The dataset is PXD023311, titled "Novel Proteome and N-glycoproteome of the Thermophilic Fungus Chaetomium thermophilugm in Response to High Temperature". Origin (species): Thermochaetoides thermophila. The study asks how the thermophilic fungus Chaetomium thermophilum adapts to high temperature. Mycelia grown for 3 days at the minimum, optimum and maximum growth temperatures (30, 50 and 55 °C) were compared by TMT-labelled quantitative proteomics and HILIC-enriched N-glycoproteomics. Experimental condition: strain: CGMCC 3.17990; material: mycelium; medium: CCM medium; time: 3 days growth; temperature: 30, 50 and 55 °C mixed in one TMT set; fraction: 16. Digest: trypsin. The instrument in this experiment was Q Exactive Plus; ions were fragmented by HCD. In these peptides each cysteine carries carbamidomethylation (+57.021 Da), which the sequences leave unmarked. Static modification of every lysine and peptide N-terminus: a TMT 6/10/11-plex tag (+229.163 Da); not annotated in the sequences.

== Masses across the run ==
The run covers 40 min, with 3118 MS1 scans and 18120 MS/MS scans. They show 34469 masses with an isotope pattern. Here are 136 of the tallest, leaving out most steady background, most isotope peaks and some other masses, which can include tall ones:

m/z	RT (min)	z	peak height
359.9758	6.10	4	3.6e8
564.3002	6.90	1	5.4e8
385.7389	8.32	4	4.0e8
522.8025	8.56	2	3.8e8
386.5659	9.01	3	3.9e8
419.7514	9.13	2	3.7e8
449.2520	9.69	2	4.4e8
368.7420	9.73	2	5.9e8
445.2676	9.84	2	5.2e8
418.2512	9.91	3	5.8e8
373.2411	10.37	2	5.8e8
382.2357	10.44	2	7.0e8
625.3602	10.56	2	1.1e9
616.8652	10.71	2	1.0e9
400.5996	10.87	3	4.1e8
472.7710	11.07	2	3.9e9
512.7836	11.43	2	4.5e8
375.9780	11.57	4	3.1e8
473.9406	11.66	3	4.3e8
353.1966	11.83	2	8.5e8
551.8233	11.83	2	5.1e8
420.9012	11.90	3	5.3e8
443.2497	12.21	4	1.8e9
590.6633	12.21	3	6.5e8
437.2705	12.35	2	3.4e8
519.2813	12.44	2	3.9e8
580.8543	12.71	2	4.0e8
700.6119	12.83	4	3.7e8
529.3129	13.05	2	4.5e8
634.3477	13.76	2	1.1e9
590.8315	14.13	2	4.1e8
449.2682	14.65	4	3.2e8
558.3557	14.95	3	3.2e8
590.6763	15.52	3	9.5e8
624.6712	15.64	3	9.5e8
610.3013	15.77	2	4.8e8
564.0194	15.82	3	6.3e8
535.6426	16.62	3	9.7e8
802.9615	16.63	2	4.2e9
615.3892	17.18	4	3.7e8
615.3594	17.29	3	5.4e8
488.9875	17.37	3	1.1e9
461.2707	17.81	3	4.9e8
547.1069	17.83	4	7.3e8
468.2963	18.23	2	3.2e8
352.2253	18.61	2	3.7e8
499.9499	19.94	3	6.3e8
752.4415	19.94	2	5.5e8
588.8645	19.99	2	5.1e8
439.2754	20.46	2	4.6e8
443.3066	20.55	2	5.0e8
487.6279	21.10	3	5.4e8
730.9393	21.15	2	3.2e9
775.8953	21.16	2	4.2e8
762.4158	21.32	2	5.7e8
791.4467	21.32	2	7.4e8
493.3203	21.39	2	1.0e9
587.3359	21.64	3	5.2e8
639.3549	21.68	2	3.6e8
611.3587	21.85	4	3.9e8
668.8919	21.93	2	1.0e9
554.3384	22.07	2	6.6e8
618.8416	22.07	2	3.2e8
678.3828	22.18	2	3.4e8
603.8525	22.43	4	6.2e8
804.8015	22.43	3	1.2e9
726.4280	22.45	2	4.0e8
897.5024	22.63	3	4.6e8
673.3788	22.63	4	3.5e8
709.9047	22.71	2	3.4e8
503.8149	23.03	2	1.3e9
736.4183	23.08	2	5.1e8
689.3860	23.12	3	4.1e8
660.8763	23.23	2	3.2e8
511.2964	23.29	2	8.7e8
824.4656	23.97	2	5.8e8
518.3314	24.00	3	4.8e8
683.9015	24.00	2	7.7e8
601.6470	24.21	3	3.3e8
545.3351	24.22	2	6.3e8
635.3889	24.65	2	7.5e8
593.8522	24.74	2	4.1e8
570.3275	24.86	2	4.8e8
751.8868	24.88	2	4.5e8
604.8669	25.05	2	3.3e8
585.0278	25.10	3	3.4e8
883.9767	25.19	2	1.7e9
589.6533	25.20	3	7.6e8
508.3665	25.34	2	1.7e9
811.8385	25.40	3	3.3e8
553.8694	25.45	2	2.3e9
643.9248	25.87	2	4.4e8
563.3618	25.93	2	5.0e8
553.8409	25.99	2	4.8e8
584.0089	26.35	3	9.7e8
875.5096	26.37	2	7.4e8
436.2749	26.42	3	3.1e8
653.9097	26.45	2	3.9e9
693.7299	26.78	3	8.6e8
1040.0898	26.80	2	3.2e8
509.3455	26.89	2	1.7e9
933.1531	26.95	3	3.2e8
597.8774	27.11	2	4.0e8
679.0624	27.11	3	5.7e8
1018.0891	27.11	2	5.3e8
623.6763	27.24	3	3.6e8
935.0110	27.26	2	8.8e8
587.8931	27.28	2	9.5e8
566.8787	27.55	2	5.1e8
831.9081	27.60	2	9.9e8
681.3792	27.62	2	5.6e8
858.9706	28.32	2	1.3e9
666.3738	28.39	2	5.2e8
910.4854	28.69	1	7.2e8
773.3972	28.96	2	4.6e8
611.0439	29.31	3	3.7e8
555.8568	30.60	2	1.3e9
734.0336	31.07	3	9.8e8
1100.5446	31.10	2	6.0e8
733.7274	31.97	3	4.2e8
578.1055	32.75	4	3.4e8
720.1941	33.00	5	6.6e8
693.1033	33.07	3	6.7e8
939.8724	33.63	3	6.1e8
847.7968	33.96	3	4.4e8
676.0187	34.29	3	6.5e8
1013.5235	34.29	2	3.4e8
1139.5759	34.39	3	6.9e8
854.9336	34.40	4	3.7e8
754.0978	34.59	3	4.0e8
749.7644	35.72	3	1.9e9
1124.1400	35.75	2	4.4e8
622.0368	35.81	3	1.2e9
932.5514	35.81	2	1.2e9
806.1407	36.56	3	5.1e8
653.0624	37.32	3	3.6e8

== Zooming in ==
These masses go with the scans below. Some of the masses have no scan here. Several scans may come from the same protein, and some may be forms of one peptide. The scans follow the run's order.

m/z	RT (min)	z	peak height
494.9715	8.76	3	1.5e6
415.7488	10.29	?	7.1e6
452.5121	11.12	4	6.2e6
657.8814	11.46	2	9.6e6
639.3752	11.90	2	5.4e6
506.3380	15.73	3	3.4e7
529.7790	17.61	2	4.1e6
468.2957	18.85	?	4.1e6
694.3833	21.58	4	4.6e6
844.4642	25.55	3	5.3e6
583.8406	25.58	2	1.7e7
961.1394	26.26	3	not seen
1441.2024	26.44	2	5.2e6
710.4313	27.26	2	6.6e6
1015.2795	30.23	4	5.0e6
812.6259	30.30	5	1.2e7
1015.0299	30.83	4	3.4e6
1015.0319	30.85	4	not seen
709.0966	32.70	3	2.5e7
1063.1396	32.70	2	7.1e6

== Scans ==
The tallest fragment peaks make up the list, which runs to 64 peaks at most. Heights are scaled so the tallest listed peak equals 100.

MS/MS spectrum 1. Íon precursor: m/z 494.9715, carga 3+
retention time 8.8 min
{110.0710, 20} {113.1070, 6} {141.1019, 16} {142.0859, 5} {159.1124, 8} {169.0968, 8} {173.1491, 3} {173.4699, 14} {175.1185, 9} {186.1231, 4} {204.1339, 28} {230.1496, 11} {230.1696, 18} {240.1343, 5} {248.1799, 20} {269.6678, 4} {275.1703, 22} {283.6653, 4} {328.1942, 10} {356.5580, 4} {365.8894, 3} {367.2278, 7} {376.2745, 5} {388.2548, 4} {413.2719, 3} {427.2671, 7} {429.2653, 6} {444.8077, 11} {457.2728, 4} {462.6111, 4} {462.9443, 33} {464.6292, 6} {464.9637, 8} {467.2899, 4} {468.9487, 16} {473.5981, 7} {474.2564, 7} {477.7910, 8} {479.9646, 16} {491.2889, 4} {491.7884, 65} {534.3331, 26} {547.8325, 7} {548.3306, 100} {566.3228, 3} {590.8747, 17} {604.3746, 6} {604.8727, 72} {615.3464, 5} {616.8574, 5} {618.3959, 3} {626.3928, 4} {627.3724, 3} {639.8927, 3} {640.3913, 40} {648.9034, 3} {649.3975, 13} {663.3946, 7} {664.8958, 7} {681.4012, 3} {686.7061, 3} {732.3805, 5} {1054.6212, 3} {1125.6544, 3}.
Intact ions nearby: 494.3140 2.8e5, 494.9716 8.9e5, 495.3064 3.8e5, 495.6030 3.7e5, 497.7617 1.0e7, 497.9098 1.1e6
Assignments: nothing assigned
Proposed peptide: not identified

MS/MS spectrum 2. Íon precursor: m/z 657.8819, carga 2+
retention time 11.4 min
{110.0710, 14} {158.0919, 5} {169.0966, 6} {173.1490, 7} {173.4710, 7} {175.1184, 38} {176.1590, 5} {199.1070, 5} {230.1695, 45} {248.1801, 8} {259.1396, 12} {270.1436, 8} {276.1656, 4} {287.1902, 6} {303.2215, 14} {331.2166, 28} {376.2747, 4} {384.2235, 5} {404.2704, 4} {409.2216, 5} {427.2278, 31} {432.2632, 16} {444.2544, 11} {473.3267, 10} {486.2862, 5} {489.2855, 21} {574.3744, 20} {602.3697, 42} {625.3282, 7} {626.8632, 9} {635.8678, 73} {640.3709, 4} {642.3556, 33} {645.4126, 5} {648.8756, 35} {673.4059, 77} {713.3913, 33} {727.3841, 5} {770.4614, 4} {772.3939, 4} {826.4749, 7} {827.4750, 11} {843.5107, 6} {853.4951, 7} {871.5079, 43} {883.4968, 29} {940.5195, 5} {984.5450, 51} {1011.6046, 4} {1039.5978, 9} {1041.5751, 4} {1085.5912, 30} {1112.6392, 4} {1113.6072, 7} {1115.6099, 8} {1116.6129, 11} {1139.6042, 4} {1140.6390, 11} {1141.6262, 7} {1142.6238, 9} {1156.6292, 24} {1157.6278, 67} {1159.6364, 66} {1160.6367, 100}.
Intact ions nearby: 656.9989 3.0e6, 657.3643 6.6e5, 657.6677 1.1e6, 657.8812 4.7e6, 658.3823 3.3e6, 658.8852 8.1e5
Assignments: 175.12 = y1 +R; 276.17 = y2 +T; 444.25 = y4 +PA; 642.36 = y6 +PT; 713.39 = y7 +A; 826.47 = y8 +I; 883.50 = y9 +G; 984.55 = y10 +T; 331.22 = b1 +T; 432.26 = b2 +T; 489.29 = b3 +G; 602.37 = b4 +I; 673.41 = b5 +A; 770.46 = b6 +P; 871.51 = b7 +T; 1039.60 = b9 +PA; 1140.64 = b10 +T; 158.09 = y1-NH3; 259.14 = y2-NH3; 427.23 = y4-NH3; 625.33 = y6-NH3; 853.50 = b7-H2O; 303.22 = a1; 404.27 = a2; 574.37 = a4; 645.41 = a5; 843.51 = a7; 1011.60 = a9; 648.88 = prec-H2O++; 169.10 = internal-AP; 199.11 = internal-PT; 270.14 = internal-APT; 230.17 = tag ion
Proposed peptide: TTGIAPTPATR, probability 0.99

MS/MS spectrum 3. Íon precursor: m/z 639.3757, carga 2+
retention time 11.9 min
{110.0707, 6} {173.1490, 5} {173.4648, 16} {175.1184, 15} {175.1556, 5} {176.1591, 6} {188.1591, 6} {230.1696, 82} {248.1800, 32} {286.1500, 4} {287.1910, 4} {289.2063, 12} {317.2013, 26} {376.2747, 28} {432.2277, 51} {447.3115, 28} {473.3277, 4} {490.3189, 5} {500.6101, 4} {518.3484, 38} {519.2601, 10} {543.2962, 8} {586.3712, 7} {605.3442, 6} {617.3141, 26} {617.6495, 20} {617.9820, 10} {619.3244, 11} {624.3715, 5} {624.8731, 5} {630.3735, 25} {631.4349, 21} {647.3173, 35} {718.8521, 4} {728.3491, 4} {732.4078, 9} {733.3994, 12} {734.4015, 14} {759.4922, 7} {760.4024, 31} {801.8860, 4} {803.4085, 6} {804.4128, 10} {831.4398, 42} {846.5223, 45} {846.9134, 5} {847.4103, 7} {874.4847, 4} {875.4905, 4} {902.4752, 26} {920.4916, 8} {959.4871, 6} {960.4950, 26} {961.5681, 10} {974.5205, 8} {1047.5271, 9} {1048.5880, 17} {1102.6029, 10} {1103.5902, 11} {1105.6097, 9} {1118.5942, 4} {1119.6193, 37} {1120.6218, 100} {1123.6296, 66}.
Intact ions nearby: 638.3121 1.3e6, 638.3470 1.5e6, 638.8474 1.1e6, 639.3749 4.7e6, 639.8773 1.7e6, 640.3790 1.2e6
Assignments: 376.27 = y1 +K; 447.31 = y2 +A; 518.35 = y3 +A; 631.43 = y4 +L; 759.49 = y5 +Q; 846.52 = y6 +S; 317.20 = b1 +S; 432.23 = b2 +D; 519.26 = b3 +S; 647.32 = b4 +Q; 760.40 = b5 +L; 831.44 = b6 +A; 902.48 = b7 +A; 289.21 = a1; 619.32 = a4; 732.41 = a5; 874.48 = a7; 630.37 = prec-H2O++; 230.17 = tag ion; 875.49 = a7 isotope
Proposed peptide: SDSQLAAK, probability 0.99

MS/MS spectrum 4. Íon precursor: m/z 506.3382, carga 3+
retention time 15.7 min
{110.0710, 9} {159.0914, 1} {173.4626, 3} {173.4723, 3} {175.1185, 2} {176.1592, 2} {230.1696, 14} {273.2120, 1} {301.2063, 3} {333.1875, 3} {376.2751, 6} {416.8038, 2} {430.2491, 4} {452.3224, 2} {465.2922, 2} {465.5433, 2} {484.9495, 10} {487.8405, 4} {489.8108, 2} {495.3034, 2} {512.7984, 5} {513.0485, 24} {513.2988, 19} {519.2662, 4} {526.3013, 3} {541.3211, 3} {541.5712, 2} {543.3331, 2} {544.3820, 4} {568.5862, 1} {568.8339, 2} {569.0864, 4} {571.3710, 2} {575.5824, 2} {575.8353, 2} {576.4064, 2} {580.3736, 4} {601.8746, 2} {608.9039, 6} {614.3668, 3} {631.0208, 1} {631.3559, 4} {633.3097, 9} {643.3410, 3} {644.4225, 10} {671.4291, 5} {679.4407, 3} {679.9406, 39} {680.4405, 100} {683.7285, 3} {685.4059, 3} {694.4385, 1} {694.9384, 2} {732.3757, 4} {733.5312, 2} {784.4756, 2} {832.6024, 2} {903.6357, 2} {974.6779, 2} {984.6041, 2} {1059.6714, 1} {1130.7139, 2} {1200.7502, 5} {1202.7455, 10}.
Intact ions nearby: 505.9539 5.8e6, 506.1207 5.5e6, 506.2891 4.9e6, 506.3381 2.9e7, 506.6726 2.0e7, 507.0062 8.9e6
Assignments: 376.28 = y1 +K; 733.53 = y2 +K; 832.60 = y3 +V; 416.80 = y3++; 903.64 = y4 +A; 452.32 = y4++; 974.68 = y5 +A; 487.84 = y5++; 544.38 = y6++ +L; 608.90 = y7++ +E; 301.21 = b1 +A; 430.25 = b2 +E; 543.33 = b3 +L; 614.37 = b4 +A; 685.41 = b5 +A; 784.48 = b6 +V; 571.37 = b7++ +K; 273.21 = a1; 230.17 = tag ion
Proposed peptide: AELAAVKK, probability 0.90

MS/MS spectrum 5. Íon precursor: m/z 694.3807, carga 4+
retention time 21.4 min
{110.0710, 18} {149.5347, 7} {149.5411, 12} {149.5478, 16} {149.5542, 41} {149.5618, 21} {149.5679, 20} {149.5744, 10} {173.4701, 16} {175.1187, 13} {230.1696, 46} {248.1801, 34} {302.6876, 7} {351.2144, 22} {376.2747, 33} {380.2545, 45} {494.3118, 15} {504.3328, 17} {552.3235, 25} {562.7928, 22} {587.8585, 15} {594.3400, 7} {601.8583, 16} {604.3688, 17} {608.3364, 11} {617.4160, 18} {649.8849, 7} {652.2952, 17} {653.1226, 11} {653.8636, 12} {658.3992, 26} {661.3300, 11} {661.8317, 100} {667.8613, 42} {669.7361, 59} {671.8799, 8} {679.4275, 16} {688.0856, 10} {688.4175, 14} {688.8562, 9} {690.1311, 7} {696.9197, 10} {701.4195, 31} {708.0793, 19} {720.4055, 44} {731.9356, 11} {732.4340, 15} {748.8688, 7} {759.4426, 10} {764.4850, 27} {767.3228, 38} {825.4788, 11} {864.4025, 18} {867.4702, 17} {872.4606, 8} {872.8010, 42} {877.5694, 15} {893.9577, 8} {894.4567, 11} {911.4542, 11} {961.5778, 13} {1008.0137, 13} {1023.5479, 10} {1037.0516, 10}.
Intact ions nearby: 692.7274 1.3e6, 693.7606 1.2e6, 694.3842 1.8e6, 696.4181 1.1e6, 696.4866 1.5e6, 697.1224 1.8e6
Assignments: 175.12 = y1 +R; 380.25 = y4++ +NIK; 494.31 = y6++ +LD; 671.88 = y9++ +PEE; 720.41 = y10++ +P; 825.48 = y12++ +PL; 669.74 = y13+++ +K; 708.08 = y14+++ +D; 652.30 = b3 +CFD; 767.32 = b4 +D; 562.79 = b5++ +K; 667.86 = b7++ +PL; 893.96 = b11++; 1008.01 = b13++ +LD; 230.17 = tag ion; 894.46 = b11++ isotope
Proposed peptide: CFDDKPLPPEELDNIKR as its M+1 isotope, probability 0.99

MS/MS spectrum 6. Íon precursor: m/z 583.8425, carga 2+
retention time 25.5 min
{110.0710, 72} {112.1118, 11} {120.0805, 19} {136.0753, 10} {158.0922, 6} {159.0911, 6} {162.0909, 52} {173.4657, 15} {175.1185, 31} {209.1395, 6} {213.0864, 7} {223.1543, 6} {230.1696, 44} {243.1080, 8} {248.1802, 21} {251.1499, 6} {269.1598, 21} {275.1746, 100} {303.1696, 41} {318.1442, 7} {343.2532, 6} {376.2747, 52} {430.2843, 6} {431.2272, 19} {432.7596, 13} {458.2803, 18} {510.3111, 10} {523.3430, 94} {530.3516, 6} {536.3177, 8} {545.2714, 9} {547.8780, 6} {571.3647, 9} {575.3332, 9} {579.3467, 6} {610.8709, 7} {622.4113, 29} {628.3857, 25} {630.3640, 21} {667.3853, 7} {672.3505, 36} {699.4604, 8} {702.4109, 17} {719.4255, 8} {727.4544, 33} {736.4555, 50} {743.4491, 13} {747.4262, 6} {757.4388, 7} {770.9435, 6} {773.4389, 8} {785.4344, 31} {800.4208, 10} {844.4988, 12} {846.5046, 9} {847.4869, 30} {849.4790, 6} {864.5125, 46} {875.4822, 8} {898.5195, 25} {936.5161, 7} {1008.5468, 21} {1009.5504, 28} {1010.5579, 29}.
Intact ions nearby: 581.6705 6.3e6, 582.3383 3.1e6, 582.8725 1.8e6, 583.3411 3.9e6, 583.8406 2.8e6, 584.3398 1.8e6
Assignments: 175.12 = y1 +R; 536.32 = y4 +LTF; 849.48 = y7 +LAE; 430.28 = b2 +SL; 630.36 = b4 +AE; 743.45 = b5 +L; 844.50 = b6 +T; 158.09 = y1-NH3; 120.08 = imm(F); 230.17 = tag ion
Proposed peptide: SLAELTFR as its M+1 isotope, probability 0.85

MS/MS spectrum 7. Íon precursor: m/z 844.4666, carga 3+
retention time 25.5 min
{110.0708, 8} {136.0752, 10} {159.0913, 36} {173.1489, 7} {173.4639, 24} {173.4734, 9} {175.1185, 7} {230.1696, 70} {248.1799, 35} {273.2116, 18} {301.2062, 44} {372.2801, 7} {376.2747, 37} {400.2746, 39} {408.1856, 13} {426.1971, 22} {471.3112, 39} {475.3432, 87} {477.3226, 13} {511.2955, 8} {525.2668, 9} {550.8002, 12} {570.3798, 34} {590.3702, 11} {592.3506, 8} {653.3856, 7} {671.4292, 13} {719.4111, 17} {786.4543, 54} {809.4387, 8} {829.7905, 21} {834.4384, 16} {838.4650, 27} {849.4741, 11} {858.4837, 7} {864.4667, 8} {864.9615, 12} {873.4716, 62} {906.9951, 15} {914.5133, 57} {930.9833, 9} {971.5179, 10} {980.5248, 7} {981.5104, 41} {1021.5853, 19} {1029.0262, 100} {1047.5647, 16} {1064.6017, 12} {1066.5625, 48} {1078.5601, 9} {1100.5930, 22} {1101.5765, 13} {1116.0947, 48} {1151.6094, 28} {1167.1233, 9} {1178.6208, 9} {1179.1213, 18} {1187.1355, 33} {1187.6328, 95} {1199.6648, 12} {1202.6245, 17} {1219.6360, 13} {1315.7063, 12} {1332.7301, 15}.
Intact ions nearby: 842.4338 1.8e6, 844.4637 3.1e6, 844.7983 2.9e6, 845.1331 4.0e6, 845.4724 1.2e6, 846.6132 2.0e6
Assignments: 376.27 = y1 +K; 475.34 = y2 +V; 590.37 = y3 +D; 719.41 = y4 +E; 834.44 = y5 +D; 1047.56 = y7 +GR; 1219.64 = y9 +TA; 1332.73 = y10 +I; 809.44 = y12++ +WV; 873.47 = y13++ +Q; 930.98 = y14++ +D; 981.51 = y15++ +T; 1066.56 = y17++ +AV; 1116.09 = y18++ +V; 301.21 = b1 +A; 400.27 = b2 +V; 471.31 = b3 +A; 570.38 = b4 +V; 671.43 = b5 +T; 786.45 = b6 +D; 914.51 = b7 +Q; 1100.59 = b8 +W; 1199.66 = b9 +V; 849.47 = b14++; 907.00 = b15++ +D; 971.52 = b16++ +E; 1029.03 = b17++ +D; 1078.56 = b18++ +V; 1101.58 = y8-NH3; 550.80 = y8-H2O++; 1202.62 = y9-NH3; 1315.71 = y10-NH3; 864.47 = y13-H2O++; 864.96 = y13-NH3++; 273.21 = a1; 372.28 = a2; 838.47 = prec-H2O+++; 159.09 = imm(W); 230.17 = tag ion
Proposed peptide: AVAVTDQWVITAGRDEDVK, probability 0.99

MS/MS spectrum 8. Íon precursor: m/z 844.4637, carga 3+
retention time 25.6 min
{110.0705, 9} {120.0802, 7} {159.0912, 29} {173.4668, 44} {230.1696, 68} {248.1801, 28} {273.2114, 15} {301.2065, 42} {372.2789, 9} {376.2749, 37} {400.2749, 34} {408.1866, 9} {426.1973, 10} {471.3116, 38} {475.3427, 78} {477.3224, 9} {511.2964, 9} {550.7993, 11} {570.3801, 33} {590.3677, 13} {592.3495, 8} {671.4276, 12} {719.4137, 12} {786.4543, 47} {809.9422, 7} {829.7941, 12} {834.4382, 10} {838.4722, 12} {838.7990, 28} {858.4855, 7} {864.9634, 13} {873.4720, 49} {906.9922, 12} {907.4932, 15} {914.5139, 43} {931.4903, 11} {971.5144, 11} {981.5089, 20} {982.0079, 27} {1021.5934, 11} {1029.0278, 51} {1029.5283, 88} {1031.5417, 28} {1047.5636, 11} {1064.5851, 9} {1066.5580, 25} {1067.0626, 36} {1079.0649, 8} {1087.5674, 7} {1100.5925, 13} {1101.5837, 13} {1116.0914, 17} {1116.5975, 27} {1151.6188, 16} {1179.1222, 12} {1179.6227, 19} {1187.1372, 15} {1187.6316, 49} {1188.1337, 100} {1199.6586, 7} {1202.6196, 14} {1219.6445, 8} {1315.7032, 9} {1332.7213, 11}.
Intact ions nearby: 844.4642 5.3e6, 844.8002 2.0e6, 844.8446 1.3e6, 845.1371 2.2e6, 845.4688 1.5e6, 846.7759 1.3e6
The same precursor as scan 7 and at about the same time. The peaks in common include scan 7's y5, y7, y9, y10, y13++, y15++, y17++ and y18++.
Assignments: 376.27 = y1 +K; 475.34 = y2 +V; 590.37 = y3 +D; 719.41 = y4 +E; 834.44 = y5 +D; 1047.56 = y7 +GR; 1219.64 = y9 +TA; 1332.72 = y10 +I; 873.47 = y13++ +QWV; 981.51 = y15++ +TD; 1066.56 = y17++ +AV; 1116.09 = y18++ +V; 301.21 = b1 +A; 400.27 = b2 +V; 471.31 = b3 +A; 570.38 = b4 +V; 671.43 = b5 +T; 786.45 = b6 +D; 914.51 = b7 +Q; 1100.59 = b8 +W; 1199.66 = b9 +V; 906.99 = b15++; 971.51 = b16++ +E; 1029.03 = b17++ +D; 550.80 = y8-H2O++; 1202.62 = y9-NH3; 1315.70 = y10-NH3; 864.96 = y13-NH3++; 273.21 = a1; 372.28 = a2; 159.09 = imm(W); 230.17 = tag ion; 907.49 = b15++ isotope; 982.01 = y15++ isotope; 1029.53 = b17++ isotope; 1067.06 = y17++ isotope; 1116.60 = y18++ isotope
Proposed peptide: AVAVTDQWVITAGRDEDVK, probability 0.99

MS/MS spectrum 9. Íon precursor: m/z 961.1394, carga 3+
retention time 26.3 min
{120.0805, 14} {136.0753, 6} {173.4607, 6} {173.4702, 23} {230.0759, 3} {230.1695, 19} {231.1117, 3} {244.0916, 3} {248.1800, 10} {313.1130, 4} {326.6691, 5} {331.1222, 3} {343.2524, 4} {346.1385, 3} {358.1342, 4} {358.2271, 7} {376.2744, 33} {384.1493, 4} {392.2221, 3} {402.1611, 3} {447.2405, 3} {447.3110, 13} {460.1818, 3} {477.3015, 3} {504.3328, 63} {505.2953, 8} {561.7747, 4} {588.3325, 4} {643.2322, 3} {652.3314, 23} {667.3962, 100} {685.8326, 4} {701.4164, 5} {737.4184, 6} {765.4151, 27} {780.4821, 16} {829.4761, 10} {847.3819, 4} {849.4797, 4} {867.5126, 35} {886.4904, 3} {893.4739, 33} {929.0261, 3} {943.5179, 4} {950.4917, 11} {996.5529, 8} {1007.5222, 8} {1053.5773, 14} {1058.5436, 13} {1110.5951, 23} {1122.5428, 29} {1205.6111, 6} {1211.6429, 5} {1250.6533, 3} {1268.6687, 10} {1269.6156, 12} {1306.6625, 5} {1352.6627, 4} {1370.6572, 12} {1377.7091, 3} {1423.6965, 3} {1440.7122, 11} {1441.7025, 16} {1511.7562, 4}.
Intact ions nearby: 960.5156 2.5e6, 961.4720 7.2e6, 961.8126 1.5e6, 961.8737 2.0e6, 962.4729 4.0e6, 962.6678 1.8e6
Assignments: 376.27 = y1 +K; 447.31 = y2 +A; 504.33 = y3 +G; 667.40 = y4 +Y; 780.48 = y5 +I; 867.51 = y6 +S; 996.55 = y7 +E; 1053.58 = y8 +G; 1110.60 = y9 +G; 1211.64 = y10 +T; 1268.67 = y11 +G; 1440.71 = y13 +GN(+0.98); 1511.76 = y14 +A; 358.23 = b1 +Q; 505.30 = b2 +F; 652.33 = b3 +M(+15.99); 765.42 = b4 +I; 893.47 = b5 +Q; 950.49 = b6 +G; 1007.52 = b7 +G; 1122.54 = b8 +D; 1269.62 = b9 +F; 1370.66 = b10 +T; 1441.70 = b11 +A; 1250.65 = y11-H2O; 588.33 = b3-CH4SO; 701.42 = b4-CH4SO; 829.48 = b5-CH4SO; 886.49 = b6-CH4SO; 943.52 = b7-CH4SO; 1058.54 = b8-CH4SO; 1205.61 = b9-CH4SO; 1306.66 = b10-CH4SO; 1423.70 = b11-H2O; 477.30 = a2; 737.42 = a4; 230.08 = internal-GGD; 244.09 = internal-AGN(+0.98); 331.12 = internal-GN(+0.98)GT; 358.13 = internal-QGGD; 120.08 = imm(F); 136.08 = imm(Y); 230.17 = tag ion
Proposed peptide: QFM(+15.99)IQGGDFTAGN(+0.98)GTGGESIYGAK, probability 0.95

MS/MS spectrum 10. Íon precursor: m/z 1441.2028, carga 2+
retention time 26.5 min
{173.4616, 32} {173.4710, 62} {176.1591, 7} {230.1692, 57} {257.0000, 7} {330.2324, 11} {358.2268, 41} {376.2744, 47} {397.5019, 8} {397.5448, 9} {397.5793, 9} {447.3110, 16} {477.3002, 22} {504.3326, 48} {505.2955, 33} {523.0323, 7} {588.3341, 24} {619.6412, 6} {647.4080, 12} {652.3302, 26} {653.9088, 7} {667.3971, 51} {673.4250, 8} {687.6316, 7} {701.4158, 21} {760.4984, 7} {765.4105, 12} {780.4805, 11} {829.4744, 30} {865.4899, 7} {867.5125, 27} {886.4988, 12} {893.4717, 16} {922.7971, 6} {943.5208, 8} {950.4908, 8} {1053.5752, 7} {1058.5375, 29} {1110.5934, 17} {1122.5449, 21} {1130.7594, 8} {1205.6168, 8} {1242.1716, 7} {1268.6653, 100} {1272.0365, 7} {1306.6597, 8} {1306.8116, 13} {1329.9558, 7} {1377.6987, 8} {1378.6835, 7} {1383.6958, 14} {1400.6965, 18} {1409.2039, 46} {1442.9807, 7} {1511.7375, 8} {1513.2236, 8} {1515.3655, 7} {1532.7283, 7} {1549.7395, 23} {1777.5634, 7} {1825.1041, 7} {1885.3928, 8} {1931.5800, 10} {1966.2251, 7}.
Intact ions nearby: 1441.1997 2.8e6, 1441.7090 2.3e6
Same neutral mass as scan 9, in a different charge state and at about the same time. Shared peaks include scan 9's y3, y4, y5, y6, y8, y9, y11 and y14.
Assignments: 376.27 = y1 +K; 447.31 = y2 +A; 504.33 = y3 +G; 667.40 = y4 +Y; 780.48 = y5 +I; 867.51 = y6 +S; 1053.58 = y8 +GE; 1110.59 = y9 +G; 1268.67 = y11 +GT; 1383.70 = y12 +N(+0.98); 1511.74 = y14 +AG; 358.23 = b1 +Q; 505.30 = b2 +F; 652.33 = b3 +M(+15.99); 765.41 = b4 +I; 893.47 = b5 +Q; 950.49 = b6 +G; 1122.54 = b8 +GD; 588.33 = b3-CH4SO; 701.42 = b4-CH4SO; 829.47 = b5-CH4SO; 886.50 = b6-CH4SO; 943.52 = b7-CH4SO; 1058.54 = b8-CH4SO; 1205.62 = b9-CH4SO; 1306.66 = b10-CH4SO; 1377.70 = b11-CH4SO; 1549.74 = b13-CH4SO; 330.23 = a1; 477.30 = a2; 1409.20 = prec-CH4SO++; 230.17 = tag ion
Proposed peptide: QFM(+15.99)IQGGDFTAGN(+0.98)GTGGESIYGAK, probability 0.90

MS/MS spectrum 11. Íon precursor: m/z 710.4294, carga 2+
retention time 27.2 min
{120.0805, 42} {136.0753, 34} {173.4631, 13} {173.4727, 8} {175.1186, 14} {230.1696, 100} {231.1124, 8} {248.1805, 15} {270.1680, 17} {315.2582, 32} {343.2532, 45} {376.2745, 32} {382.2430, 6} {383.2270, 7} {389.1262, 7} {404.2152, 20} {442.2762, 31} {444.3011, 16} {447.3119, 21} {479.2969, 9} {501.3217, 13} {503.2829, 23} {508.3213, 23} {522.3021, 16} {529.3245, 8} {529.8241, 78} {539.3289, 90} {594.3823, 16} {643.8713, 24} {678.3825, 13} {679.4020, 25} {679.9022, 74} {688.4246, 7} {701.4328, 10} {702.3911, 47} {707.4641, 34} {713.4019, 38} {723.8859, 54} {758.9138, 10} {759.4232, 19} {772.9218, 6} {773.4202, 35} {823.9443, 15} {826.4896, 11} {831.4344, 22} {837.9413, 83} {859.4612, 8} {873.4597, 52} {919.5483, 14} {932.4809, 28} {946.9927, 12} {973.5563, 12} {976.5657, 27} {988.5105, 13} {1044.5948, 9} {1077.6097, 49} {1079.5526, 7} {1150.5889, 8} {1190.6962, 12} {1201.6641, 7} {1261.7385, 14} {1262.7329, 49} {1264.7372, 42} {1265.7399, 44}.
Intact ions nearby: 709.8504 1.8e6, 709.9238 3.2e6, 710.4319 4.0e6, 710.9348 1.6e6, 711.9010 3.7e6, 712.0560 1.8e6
Assignments: 376.27 = y1 +K; 447.31 = y2 +A; 594.38 = y3 +F; 707.46 = y4 +L; 919.55 = y6 +PD; 976.57 = y7 +G; 1077.61 = y8 +T; 343.25 = b1 +I; 444.30 = b2 +T; 501.32 = b3 +G; 713.40 = b5 +PD; 826.49 = b6 +L; 973.56 = b7 +F; 1044.59 = b8 +A; 315.26 = a1; 701.43 = prec-H2O++; 120.08 = imm(F); 230.17 = tag ion
Proposed peptide: ITGPDLFAK, probability 0.99

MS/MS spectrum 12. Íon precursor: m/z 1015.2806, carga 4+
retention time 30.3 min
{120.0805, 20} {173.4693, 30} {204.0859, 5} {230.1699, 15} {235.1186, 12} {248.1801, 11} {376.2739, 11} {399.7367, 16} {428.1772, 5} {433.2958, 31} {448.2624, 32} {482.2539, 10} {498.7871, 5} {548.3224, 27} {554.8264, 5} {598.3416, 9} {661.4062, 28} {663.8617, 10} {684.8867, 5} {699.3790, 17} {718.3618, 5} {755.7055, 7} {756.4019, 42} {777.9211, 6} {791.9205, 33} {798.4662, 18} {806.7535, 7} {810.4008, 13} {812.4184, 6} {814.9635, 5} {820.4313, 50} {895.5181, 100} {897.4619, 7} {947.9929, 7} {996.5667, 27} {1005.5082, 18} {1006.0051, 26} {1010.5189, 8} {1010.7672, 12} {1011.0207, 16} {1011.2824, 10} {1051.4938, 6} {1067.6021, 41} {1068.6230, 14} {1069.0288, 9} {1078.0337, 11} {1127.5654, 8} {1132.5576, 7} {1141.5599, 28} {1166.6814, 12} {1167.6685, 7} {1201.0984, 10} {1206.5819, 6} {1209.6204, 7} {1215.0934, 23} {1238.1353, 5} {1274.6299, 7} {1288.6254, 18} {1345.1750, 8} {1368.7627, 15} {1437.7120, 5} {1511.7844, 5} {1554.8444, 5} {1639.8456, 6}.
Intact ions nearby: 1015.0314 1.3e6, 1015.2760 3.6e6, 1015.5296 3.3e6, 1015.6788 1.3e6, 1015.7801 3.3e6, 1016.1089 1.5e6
Assignments: 376.27 = y1 +K; 433.30 = y2 +G; 548.32 = y3 +D; 661.41 = y4 +L; 798.47 = y5 +H; 399.74 = y5++; 895.52 = y6 +P; 448.26 = y6++; 996.57 = y7 +T; 498.79 = y7++; 1067.60 = y8 +A; 1166.68 = y9 +V; 1368.76 = y11 +TT; 684.89 = y11++; 814.96 = y13++ +FI; 1209.62 = y21++; 806.75 = y21+++; 1238.14 = y22++ +G; 482.25 = b2 +HD; 554.83 = b7++; 598.34 = b8++ +S; 663.86 = b9++ +M; 699.38 = b10++ +A; 1511.78 = b11 +N; 756.40 = b11++; 791.92 = b12++ +A; 1639.85 = b13 +G; 820.43 = b13++; 897.46 = b15++ +PG; 947.99 = b16++ +T; 1005.51 = b17++ +N(+0.98); 1141.56 = b20++ +GSQ; 1215.09 = b21++ +F; 810.40 = b21+++; 1288.63 = b22++ +F; 1345.18 = b23++ +I; 1132.56 = b20-H2O++; 1206.58 = b21-NH3++; 1437.71 = b25-NH3++; 1010.52 = prec-H2O++++; 1010.77 = prec-NH3++++; 235.12 = internal-PH; 428.18 = internal-PGTN(+0.98)G; 120.08 = imm(F); 230.17 = tag ion; 1006.01 = b17++ isotope; 1011.02 = prec-NH3++++ isotope
Proposed peptide: HDRPFLLSMANAGPGTN(+0.98)GSQFFITTVATPHLDGK as its M+1 isotope, probability 0.90

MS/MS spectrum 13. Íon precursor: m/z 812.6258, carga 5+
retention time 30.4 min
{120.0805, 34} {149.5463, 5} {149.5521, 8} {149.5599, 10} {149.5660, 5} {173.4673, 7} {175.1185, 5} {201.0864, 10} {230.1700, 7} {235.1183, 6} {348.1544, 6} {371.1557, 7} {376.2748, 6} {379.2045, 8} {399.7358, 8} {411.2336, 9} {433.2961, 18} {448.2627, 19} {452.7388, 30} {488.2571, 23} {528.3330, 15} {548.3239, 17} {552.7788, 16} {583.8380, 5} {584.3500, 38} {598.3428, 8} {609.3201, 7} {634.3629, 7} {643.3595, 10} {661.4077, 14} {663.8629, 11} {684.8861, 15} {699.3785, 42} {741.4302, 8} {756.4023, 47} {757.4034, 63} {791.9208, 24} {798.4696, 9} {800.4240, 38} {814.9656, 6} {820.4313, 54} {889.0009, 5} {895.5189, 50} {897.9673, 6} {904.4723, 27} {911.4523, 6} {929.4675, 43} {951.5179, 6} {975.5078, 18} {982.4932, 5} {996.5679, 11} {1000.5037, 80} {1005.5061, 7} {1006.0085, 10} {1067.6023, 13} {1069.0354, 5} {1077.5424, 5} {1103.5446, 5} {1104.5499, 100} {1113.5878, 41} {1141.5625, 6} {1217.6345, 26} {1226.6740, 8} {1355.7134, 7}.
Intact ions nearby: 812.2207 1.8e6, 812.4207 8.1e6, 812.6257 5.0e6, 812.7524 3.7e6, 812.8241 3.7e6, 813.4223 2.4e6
Assignments: 376.27 = y1 +K; 433.30 = y2 +G; 548.32 = y3 +D; 661.41 = y4 +L; 798.47 = y5 +H; 399.74 = y5++; 895.52 = y6 +P; 448.26 = y6++; 996.57 = y7 +T; 1067.60 = y8 +A; 583.84 = y9++ +V; 634.36 = y10++ +T; 684.89 = y11++ +T; 741.43 = y12++ +I; 814.97 = y13++ +F; 598.34 = b8++; 663.86 = b9++ +M; 699.38 = b10++ +A; 756.40 = b11++ +N; 791.92 = b12++ +A; 820.43 = b13++ +G; 1005.51 = b17++; 1077.54 = b19++ +GS; 1141.56 = b20++ +Q; 371.16 = internal-PGTN(+0.98); 120.08 = imm(F); 230.17 = tag ion; 1006.01 = b17++ isotope
Proposed peptide: HDRPFLLSMANAGPGTN(+0.98)GSQFFITTVATPHLDGK as its M+2 isotope, probability 0.90

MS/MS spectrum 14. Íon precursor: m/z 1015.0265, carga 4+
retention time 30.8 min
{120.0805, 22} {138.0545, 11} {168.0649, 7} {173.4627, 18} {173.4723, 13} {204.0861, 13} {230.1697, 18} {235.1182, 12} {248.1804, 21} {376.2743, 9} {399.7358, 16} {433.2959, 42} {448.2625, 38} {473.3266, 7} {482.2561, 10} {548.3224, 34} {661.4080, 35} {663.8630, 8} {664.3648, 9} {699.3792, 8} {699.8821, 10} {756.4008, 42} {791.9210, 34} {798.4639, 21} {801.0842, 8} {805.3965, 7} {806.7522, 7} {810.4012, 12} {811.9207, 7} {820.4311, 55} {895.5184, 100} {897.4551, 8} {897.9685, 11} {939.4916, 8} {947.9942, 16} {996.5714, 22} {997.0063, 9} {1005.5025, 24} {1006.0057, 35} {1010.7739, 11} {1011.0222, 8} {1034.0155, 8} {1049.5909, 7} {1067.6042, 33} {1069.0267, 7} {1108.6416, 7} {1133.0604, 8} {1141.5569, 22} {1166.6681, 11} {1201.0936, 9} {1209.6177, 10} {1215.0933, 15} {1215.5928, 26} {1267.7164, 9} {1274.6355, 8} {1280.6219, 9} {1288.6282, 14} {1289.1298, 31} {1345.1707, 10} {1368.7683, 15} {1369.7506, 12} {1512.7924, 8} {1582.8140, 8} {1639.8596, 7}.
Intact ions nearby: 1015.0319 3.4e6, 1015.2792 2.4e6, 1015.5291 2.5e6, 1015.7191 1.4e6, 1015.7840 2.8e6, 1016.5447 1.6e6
Assignments: 376.27 = y1 +K; 433.30 = y2 +G; 548.32 = y3 +D; 661.41 = y4 +L; 798.46 = y5 +H; 399.74 = y5++; 895.52 = y6 +P; 448.26 = y6++; 996.57 = y7 +T; 1067.60 = y8 +A; 1166.67 = y9 +V; 1267.72 = y10 +T; 1368.77 = y11 +T; 664.36 = y16+++; 1209.62 = y21++; 806.75 = y21+++; 482.26 = b2 +HD; 1108.64 = b7; 663.86 = b9++ +SM; 699.38 = b10++ +A; 756.40 = b11++ +N; 791.92 = b12++ +A; 1639.86 = b13 +G; 820.43 = b13++; 947.99 = b16++ +PGT; 1005.50 = b17++ +N(+0.98); 1034.02 = b18++ +G; 1141.56 = b20++ +SQ; 1215.09 = b21++ +F; 810.40 = b21+++; 1288.63 = b22++ +F; 1345.17 = b23++ +I; 1049.59 = y8-H2O; 811.92 = b13-NH3++; 1069.03 = b19-NH3++; 1010.77 = prec-NH3++++; 235.12 = internal-PH; 120.08 = imm(F); 230.17 = tag ion; 699.88 = b10++ isotope; 1006.01 = b17++ isotope; 1011.02 = prec-NH3++++ isotope; 1215.59 = b21++ isotope; 1289.13 = b22++ isotope
Proposed peptide: HDRPFLLSMANAGPGTN(+0.98)GSQFFITTVATPHLDGK, probability 0.98

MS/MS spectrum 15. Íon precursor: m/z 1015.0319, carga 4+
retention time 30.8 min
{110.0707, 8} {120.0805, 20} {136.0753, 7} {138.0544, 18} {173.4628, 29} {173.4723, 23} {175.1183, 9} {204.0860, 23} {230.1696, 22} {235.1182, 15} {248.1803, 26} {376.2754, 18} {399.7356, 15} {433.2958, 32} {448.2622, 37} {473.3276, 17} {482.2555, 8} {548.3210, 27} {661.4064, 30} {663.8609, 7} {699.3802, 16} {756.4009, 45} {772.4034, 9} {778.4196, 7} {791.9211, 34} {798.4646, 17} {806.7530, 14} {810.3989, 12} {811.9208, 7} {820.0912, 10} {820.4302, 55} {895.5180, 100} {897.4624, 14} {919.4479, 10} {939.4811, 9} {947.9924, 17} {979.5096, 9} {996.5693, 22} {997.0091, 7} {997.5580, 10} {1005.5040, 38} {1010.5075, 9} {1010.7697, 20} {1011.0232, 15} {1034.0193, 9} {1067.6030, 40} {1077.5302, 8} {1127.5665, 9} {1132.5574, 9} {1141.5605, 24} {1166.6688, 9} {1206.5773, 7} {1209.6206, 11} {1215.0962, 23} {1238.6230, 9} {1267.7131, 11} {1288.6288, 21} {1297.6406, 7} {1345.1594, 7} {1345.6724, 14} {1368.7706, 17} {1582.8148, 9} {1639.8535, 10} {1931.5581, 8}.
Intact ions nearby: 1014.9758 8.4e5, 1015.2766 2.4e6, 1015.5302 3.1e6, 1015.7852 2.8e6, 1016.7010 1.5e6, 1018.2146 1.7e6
The same precursor as scan 14 and at about the same time. Shared peaks include scan 14's y6++, y7, y8, y9, y10, y11, y21++ and y21+++.
Assignments: 376.28 = y1 +K; 433.30 = y2 +G; 548.32 = y3 +D; 661.41 = y4 +L; 798.46 = y5 +H; 399.74 = y5++; 895.52 = y6 +P; 448.26 = y6++; 996.57 = y7 +T; 1067.60 = y8 +A; 1166.67 = y9 +V; 1267.71 = y10 +T; 1368.77 = y11 +T; 1209.62 = y21++; 806.75 = y21+++; 482.26 = b2 +HD; 663.86 = b9++; 699.38 = b10++ +A; 756.40 = b11++ +N; 791.92 = b12++ +A; 1639.85 = b13 +G; 820.43 = b13++; 897.46 = b15++ +PG; 947.99 = b16++ +T; 1005.50 = b17++ +N(+0.98); 1034.02 = b18++ +G; 1077.53 = b19++ +S; 1141.56 = b20++ +Q; 1215.10 = b21++ +F; 810.40 = b21+++; 1288.63 = b22++ +F; 1345.16 = b23++ +I; 811.92 = b13-NH3++; 939.48 = b16-NH3++; 1132.56 = b20-H2O++; 1206.58 = b21-NH3++; 1010.77 = prec-NH3++++; 235.12 = internal-PH; 110.07 = imm(H); 120.08 = imm(F); 230.17 = tag ion; 1011.02 = prec-NH3++++ isotope; 1345.67 = b23++ isotope
Proposed peptide: HDRPFLLSMANAGPGTN(+0.98)GSQFFITTVATPHLDGK, probability 0.99

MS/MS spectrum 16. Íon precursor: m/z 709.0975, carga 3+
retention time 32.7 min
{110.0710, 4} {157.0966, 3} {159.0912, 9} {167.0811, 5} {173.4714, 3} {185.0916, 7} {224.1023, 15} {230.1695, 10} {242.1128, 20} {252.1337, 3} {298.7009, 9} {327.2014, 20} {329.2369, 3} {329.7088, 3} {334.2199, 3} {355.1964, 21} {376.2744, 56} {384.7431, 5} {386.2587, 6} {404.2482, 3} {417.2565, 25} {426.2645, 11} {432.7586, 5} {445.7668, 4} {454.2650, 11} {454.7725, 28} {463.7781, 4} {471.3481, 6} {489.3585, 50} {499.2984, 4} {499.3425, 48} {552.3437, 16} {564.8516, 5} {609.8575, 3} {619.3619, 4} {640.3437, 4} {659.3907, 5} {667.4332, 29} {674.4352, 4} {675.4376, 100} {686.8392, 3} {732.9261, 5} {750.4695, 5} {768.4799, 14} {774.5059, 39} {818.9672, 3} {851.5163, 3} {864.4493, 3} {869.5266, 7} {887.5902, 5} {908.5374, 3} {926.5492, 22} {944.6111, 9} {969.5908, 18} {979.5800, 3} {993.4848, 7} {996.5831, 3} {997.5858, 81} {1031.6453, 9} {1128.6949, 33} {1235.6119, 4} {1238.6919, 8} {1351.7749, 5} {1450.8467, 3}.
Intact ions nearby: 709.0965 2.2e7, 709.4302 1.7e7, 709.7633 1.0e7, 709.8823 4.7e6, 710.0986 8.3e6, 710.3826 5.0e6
Assignments: 376.27 = y1 +K; 489.36 = y2 +L; 675.44 = y3 +W; 774.51 = y4 +V; 887.59 = y5 +L; 944.61 = y6 +G; 1031.65 = y7 +S; 1128.69 = y8 +P; 564.85 = y8++; 329.24 = b1 +V; 386.26 = b2 +G; 499.34 = b3 +L; 667.43 = b5 +PA; 768.48 = b6 +T; 869.53 = b7 +T; 926.55 = b8 +G; 997.59 = b9 +A; 1238.69 = b12 +PSG; 1351.77 = b13 +L; 1450.85 = b14 +V; 329.71 = y3-NH3++; 750.47 = b6-H2O; 851.52 = b7-H2O; 908.54 = b8-H2O; 979.58 = b9-H2O; 471.35 = a3; 969.59 = a9; 157.10 = internal-PS-CO; 167.08 = internal-PS-H2O; 185.09 = internal-PS; 224.10 = internal-PSG-H2O; 242.11 = internal-PSG; 355.20 = internal-PSGL; 454.27 = internal-PSGLV; 640.34 = internal-PSGLVW; 159.09 = imm(W); 230.17 = tag ion
Proposed peptide: VGLPATTGAPSGLVWLK, probability 0.99

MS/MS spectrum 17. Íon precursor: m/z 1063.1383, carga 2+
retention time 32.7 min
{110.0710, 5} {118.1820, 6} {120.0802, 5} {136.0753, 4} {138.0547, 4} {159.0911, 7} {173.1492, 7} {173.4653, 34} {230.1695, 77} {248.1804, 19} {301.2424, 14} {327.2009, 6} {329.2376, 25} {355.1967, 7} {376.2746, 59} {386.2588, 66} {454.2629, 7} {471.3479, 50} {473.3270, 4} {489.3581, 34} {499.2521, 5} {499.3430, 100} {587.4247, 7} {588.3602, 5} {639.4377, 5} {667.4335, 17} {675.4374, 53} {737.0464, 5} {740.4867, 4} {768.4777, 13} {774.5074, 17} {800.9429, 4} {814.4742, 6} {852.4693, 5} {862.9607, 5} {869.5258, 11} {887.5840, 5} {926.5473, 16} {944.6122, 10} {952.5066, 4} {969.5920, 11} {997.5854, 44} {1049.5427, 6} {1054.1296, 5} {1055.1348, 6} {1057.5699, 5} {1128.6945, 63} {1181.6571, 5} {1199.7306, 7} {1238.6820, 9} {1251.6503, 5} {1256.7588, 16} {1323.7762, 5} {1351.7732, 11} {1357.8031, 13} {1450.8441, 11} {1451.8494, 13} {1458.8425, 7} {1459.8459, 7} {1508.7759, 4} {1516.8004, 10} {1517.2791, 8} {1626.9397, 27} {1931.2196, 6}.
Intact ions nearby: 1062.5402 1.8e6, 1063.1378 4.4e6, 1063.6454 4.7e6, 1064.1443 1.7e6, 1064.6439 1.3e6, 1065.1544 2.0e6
Same neutral mass as scan 16, in a different charge state and at about the same time. The peaks in common include that scan's b14, y1, y2, y3, y4, y5, y6 and y8.
Assignments: 376.27 = y1 +K; 489.36 = y2 +L; 675.44 = y3 +W; 774.51 = y4 +V; 887.58 = y5 +L; 944.61 = y6 +G; 1128.69 = y8 +PS; 1199.73 = y9 +A; 1256.76 = y10 +G; 1357.80 = y11 +T; 1458.84 = y12 +T; 1626.94 = y14 +PA; 329.24 = b1 +V; 386.26 = b2 +G; 499.34 = b3 +L; 667.43 = b5 +PA; 768.48 = b6 +T; 869.53 = b7 +T; 926.55 = b8 +G; 997.59 = b9 +A; 1238.68 = b12 +PSG; 1351.77 = b13 +L; 1450.84 = b14 +V; 301.24 = a1; 471.35 = a3; 639.44 = a5; 740.49 = a6; 969.59 = a9; 1323.78 = a13; 1054.13 = prec-H2O++; 355.20 = internal-PSGL; 454.26 = internal-PSGLV; 499.25 = internal-PATTGA; 159.09 = imm(W); 230.17 = tag ion; 1451.85 = b14 isotope; 1459.85 = y12 isotope
Proposed peptide: VGLPATTGAPSGLVWLK, probability 0.99

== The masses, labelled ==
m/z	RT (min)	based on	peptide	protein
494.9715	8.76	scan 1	unknown	-
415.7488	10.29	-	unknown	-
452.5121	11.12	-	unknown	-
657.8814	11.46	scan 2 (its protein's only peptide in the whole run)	TTGIAPTPATR	Peroxisomal membrane protein PEX14 (G0RY02) (rests on one peptide)
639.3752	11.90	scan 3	SDSQLAAK	BRO domain-containing protein 1 (G0S639)
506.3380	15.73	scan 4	AELAAVKK	peptidylprolyl isomerase (G0S9J9)
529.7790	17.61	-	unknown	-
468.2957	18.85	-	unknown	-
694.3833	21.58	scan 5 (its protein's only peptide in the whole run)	CFDDKPLPPEELDNIKR as its M+1 isotope	Mitochondrial Rho GTPase (G0S8Z5) (rests on one peptide)
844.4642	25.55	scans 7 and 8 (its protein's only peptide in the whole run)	AVAVTDQWVITAGRDEDVK	Putative transcriptional repressor protein (G0RY49) (rests on one peptide)
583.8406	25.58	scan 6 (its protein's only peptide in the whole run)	SLAELTFR as its M+1 isotope	Putative GTPase activating protein (G0S059) (rests on one peptide)
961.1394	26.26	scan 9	QFM(+15.99)IQGGDFTAGN(+0.98)GTGGESIYGAK	peptidylprolyl isomerase (G0S9J9)
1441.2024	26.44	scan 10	QFM(+15.99)IQGGDFTAGN(+0.98)GTGGESIYGAK	peptidylprolyl isomerase (G0S9J9)
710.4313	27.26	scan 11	ITGPDLFAK	BRO domain-containing protein 1 (G0S639)
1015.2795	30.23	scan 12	HDRPFLLSMANAGPGTN(+0.98)GSQFFITTVATPHLDGK as its M+1 isotope	peptidylprolyl isomerase (G0S9J9)
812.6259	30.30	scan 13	HDRPFLLSMANAGPGTN(+0.98)GSQFFITTVATPHLDGK as its M+2 isotope	peptidylprolyl isomerase (G0S9J9)
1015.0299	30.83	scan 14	HDRPFLLSMANAGPGTN(+0.98)GSQFFITTVATPHLDGK	peptidylprolyl isomerase (G0S9J9)
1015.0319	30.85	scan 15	HDRPFLLSMANAGPGTN(+0.98)GSQFFITTVATPHLDGK	peptidylprolyl isomerase (G0S9J9)
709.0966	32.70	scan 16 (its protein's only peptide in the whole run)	VGLPATTGAPSGLVWLK	Asl1-like glycosyl hydrolase catalytic domain-containing protein (G0SG17) (rests on one peptide)
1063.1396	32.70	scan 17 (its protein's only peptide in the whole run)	VGLPATTGAPSGLVWLK	Asl1-like glycosyl hydrolase catalytic domain-containing protein (G0SG17) (rests on one peptide)

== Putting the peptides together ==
- Scans 3 and 11: 2 peptides of BRO domain-containing protein 1 (CTHT_0034070, G0S639, Chaetomium thermophilum). These scans cover residues 366-374 and 524-531 of its 963 residues.
- Scans 4, 9, 10, 12, 13, 14 and 15: 3 peptides of peptidylprolyl isomerase (CTHT_0046150, G0S9J9, Chaetomium thermophilum). These scans cover residues 80-103, 113-146 and 356-363 of its 382 residues.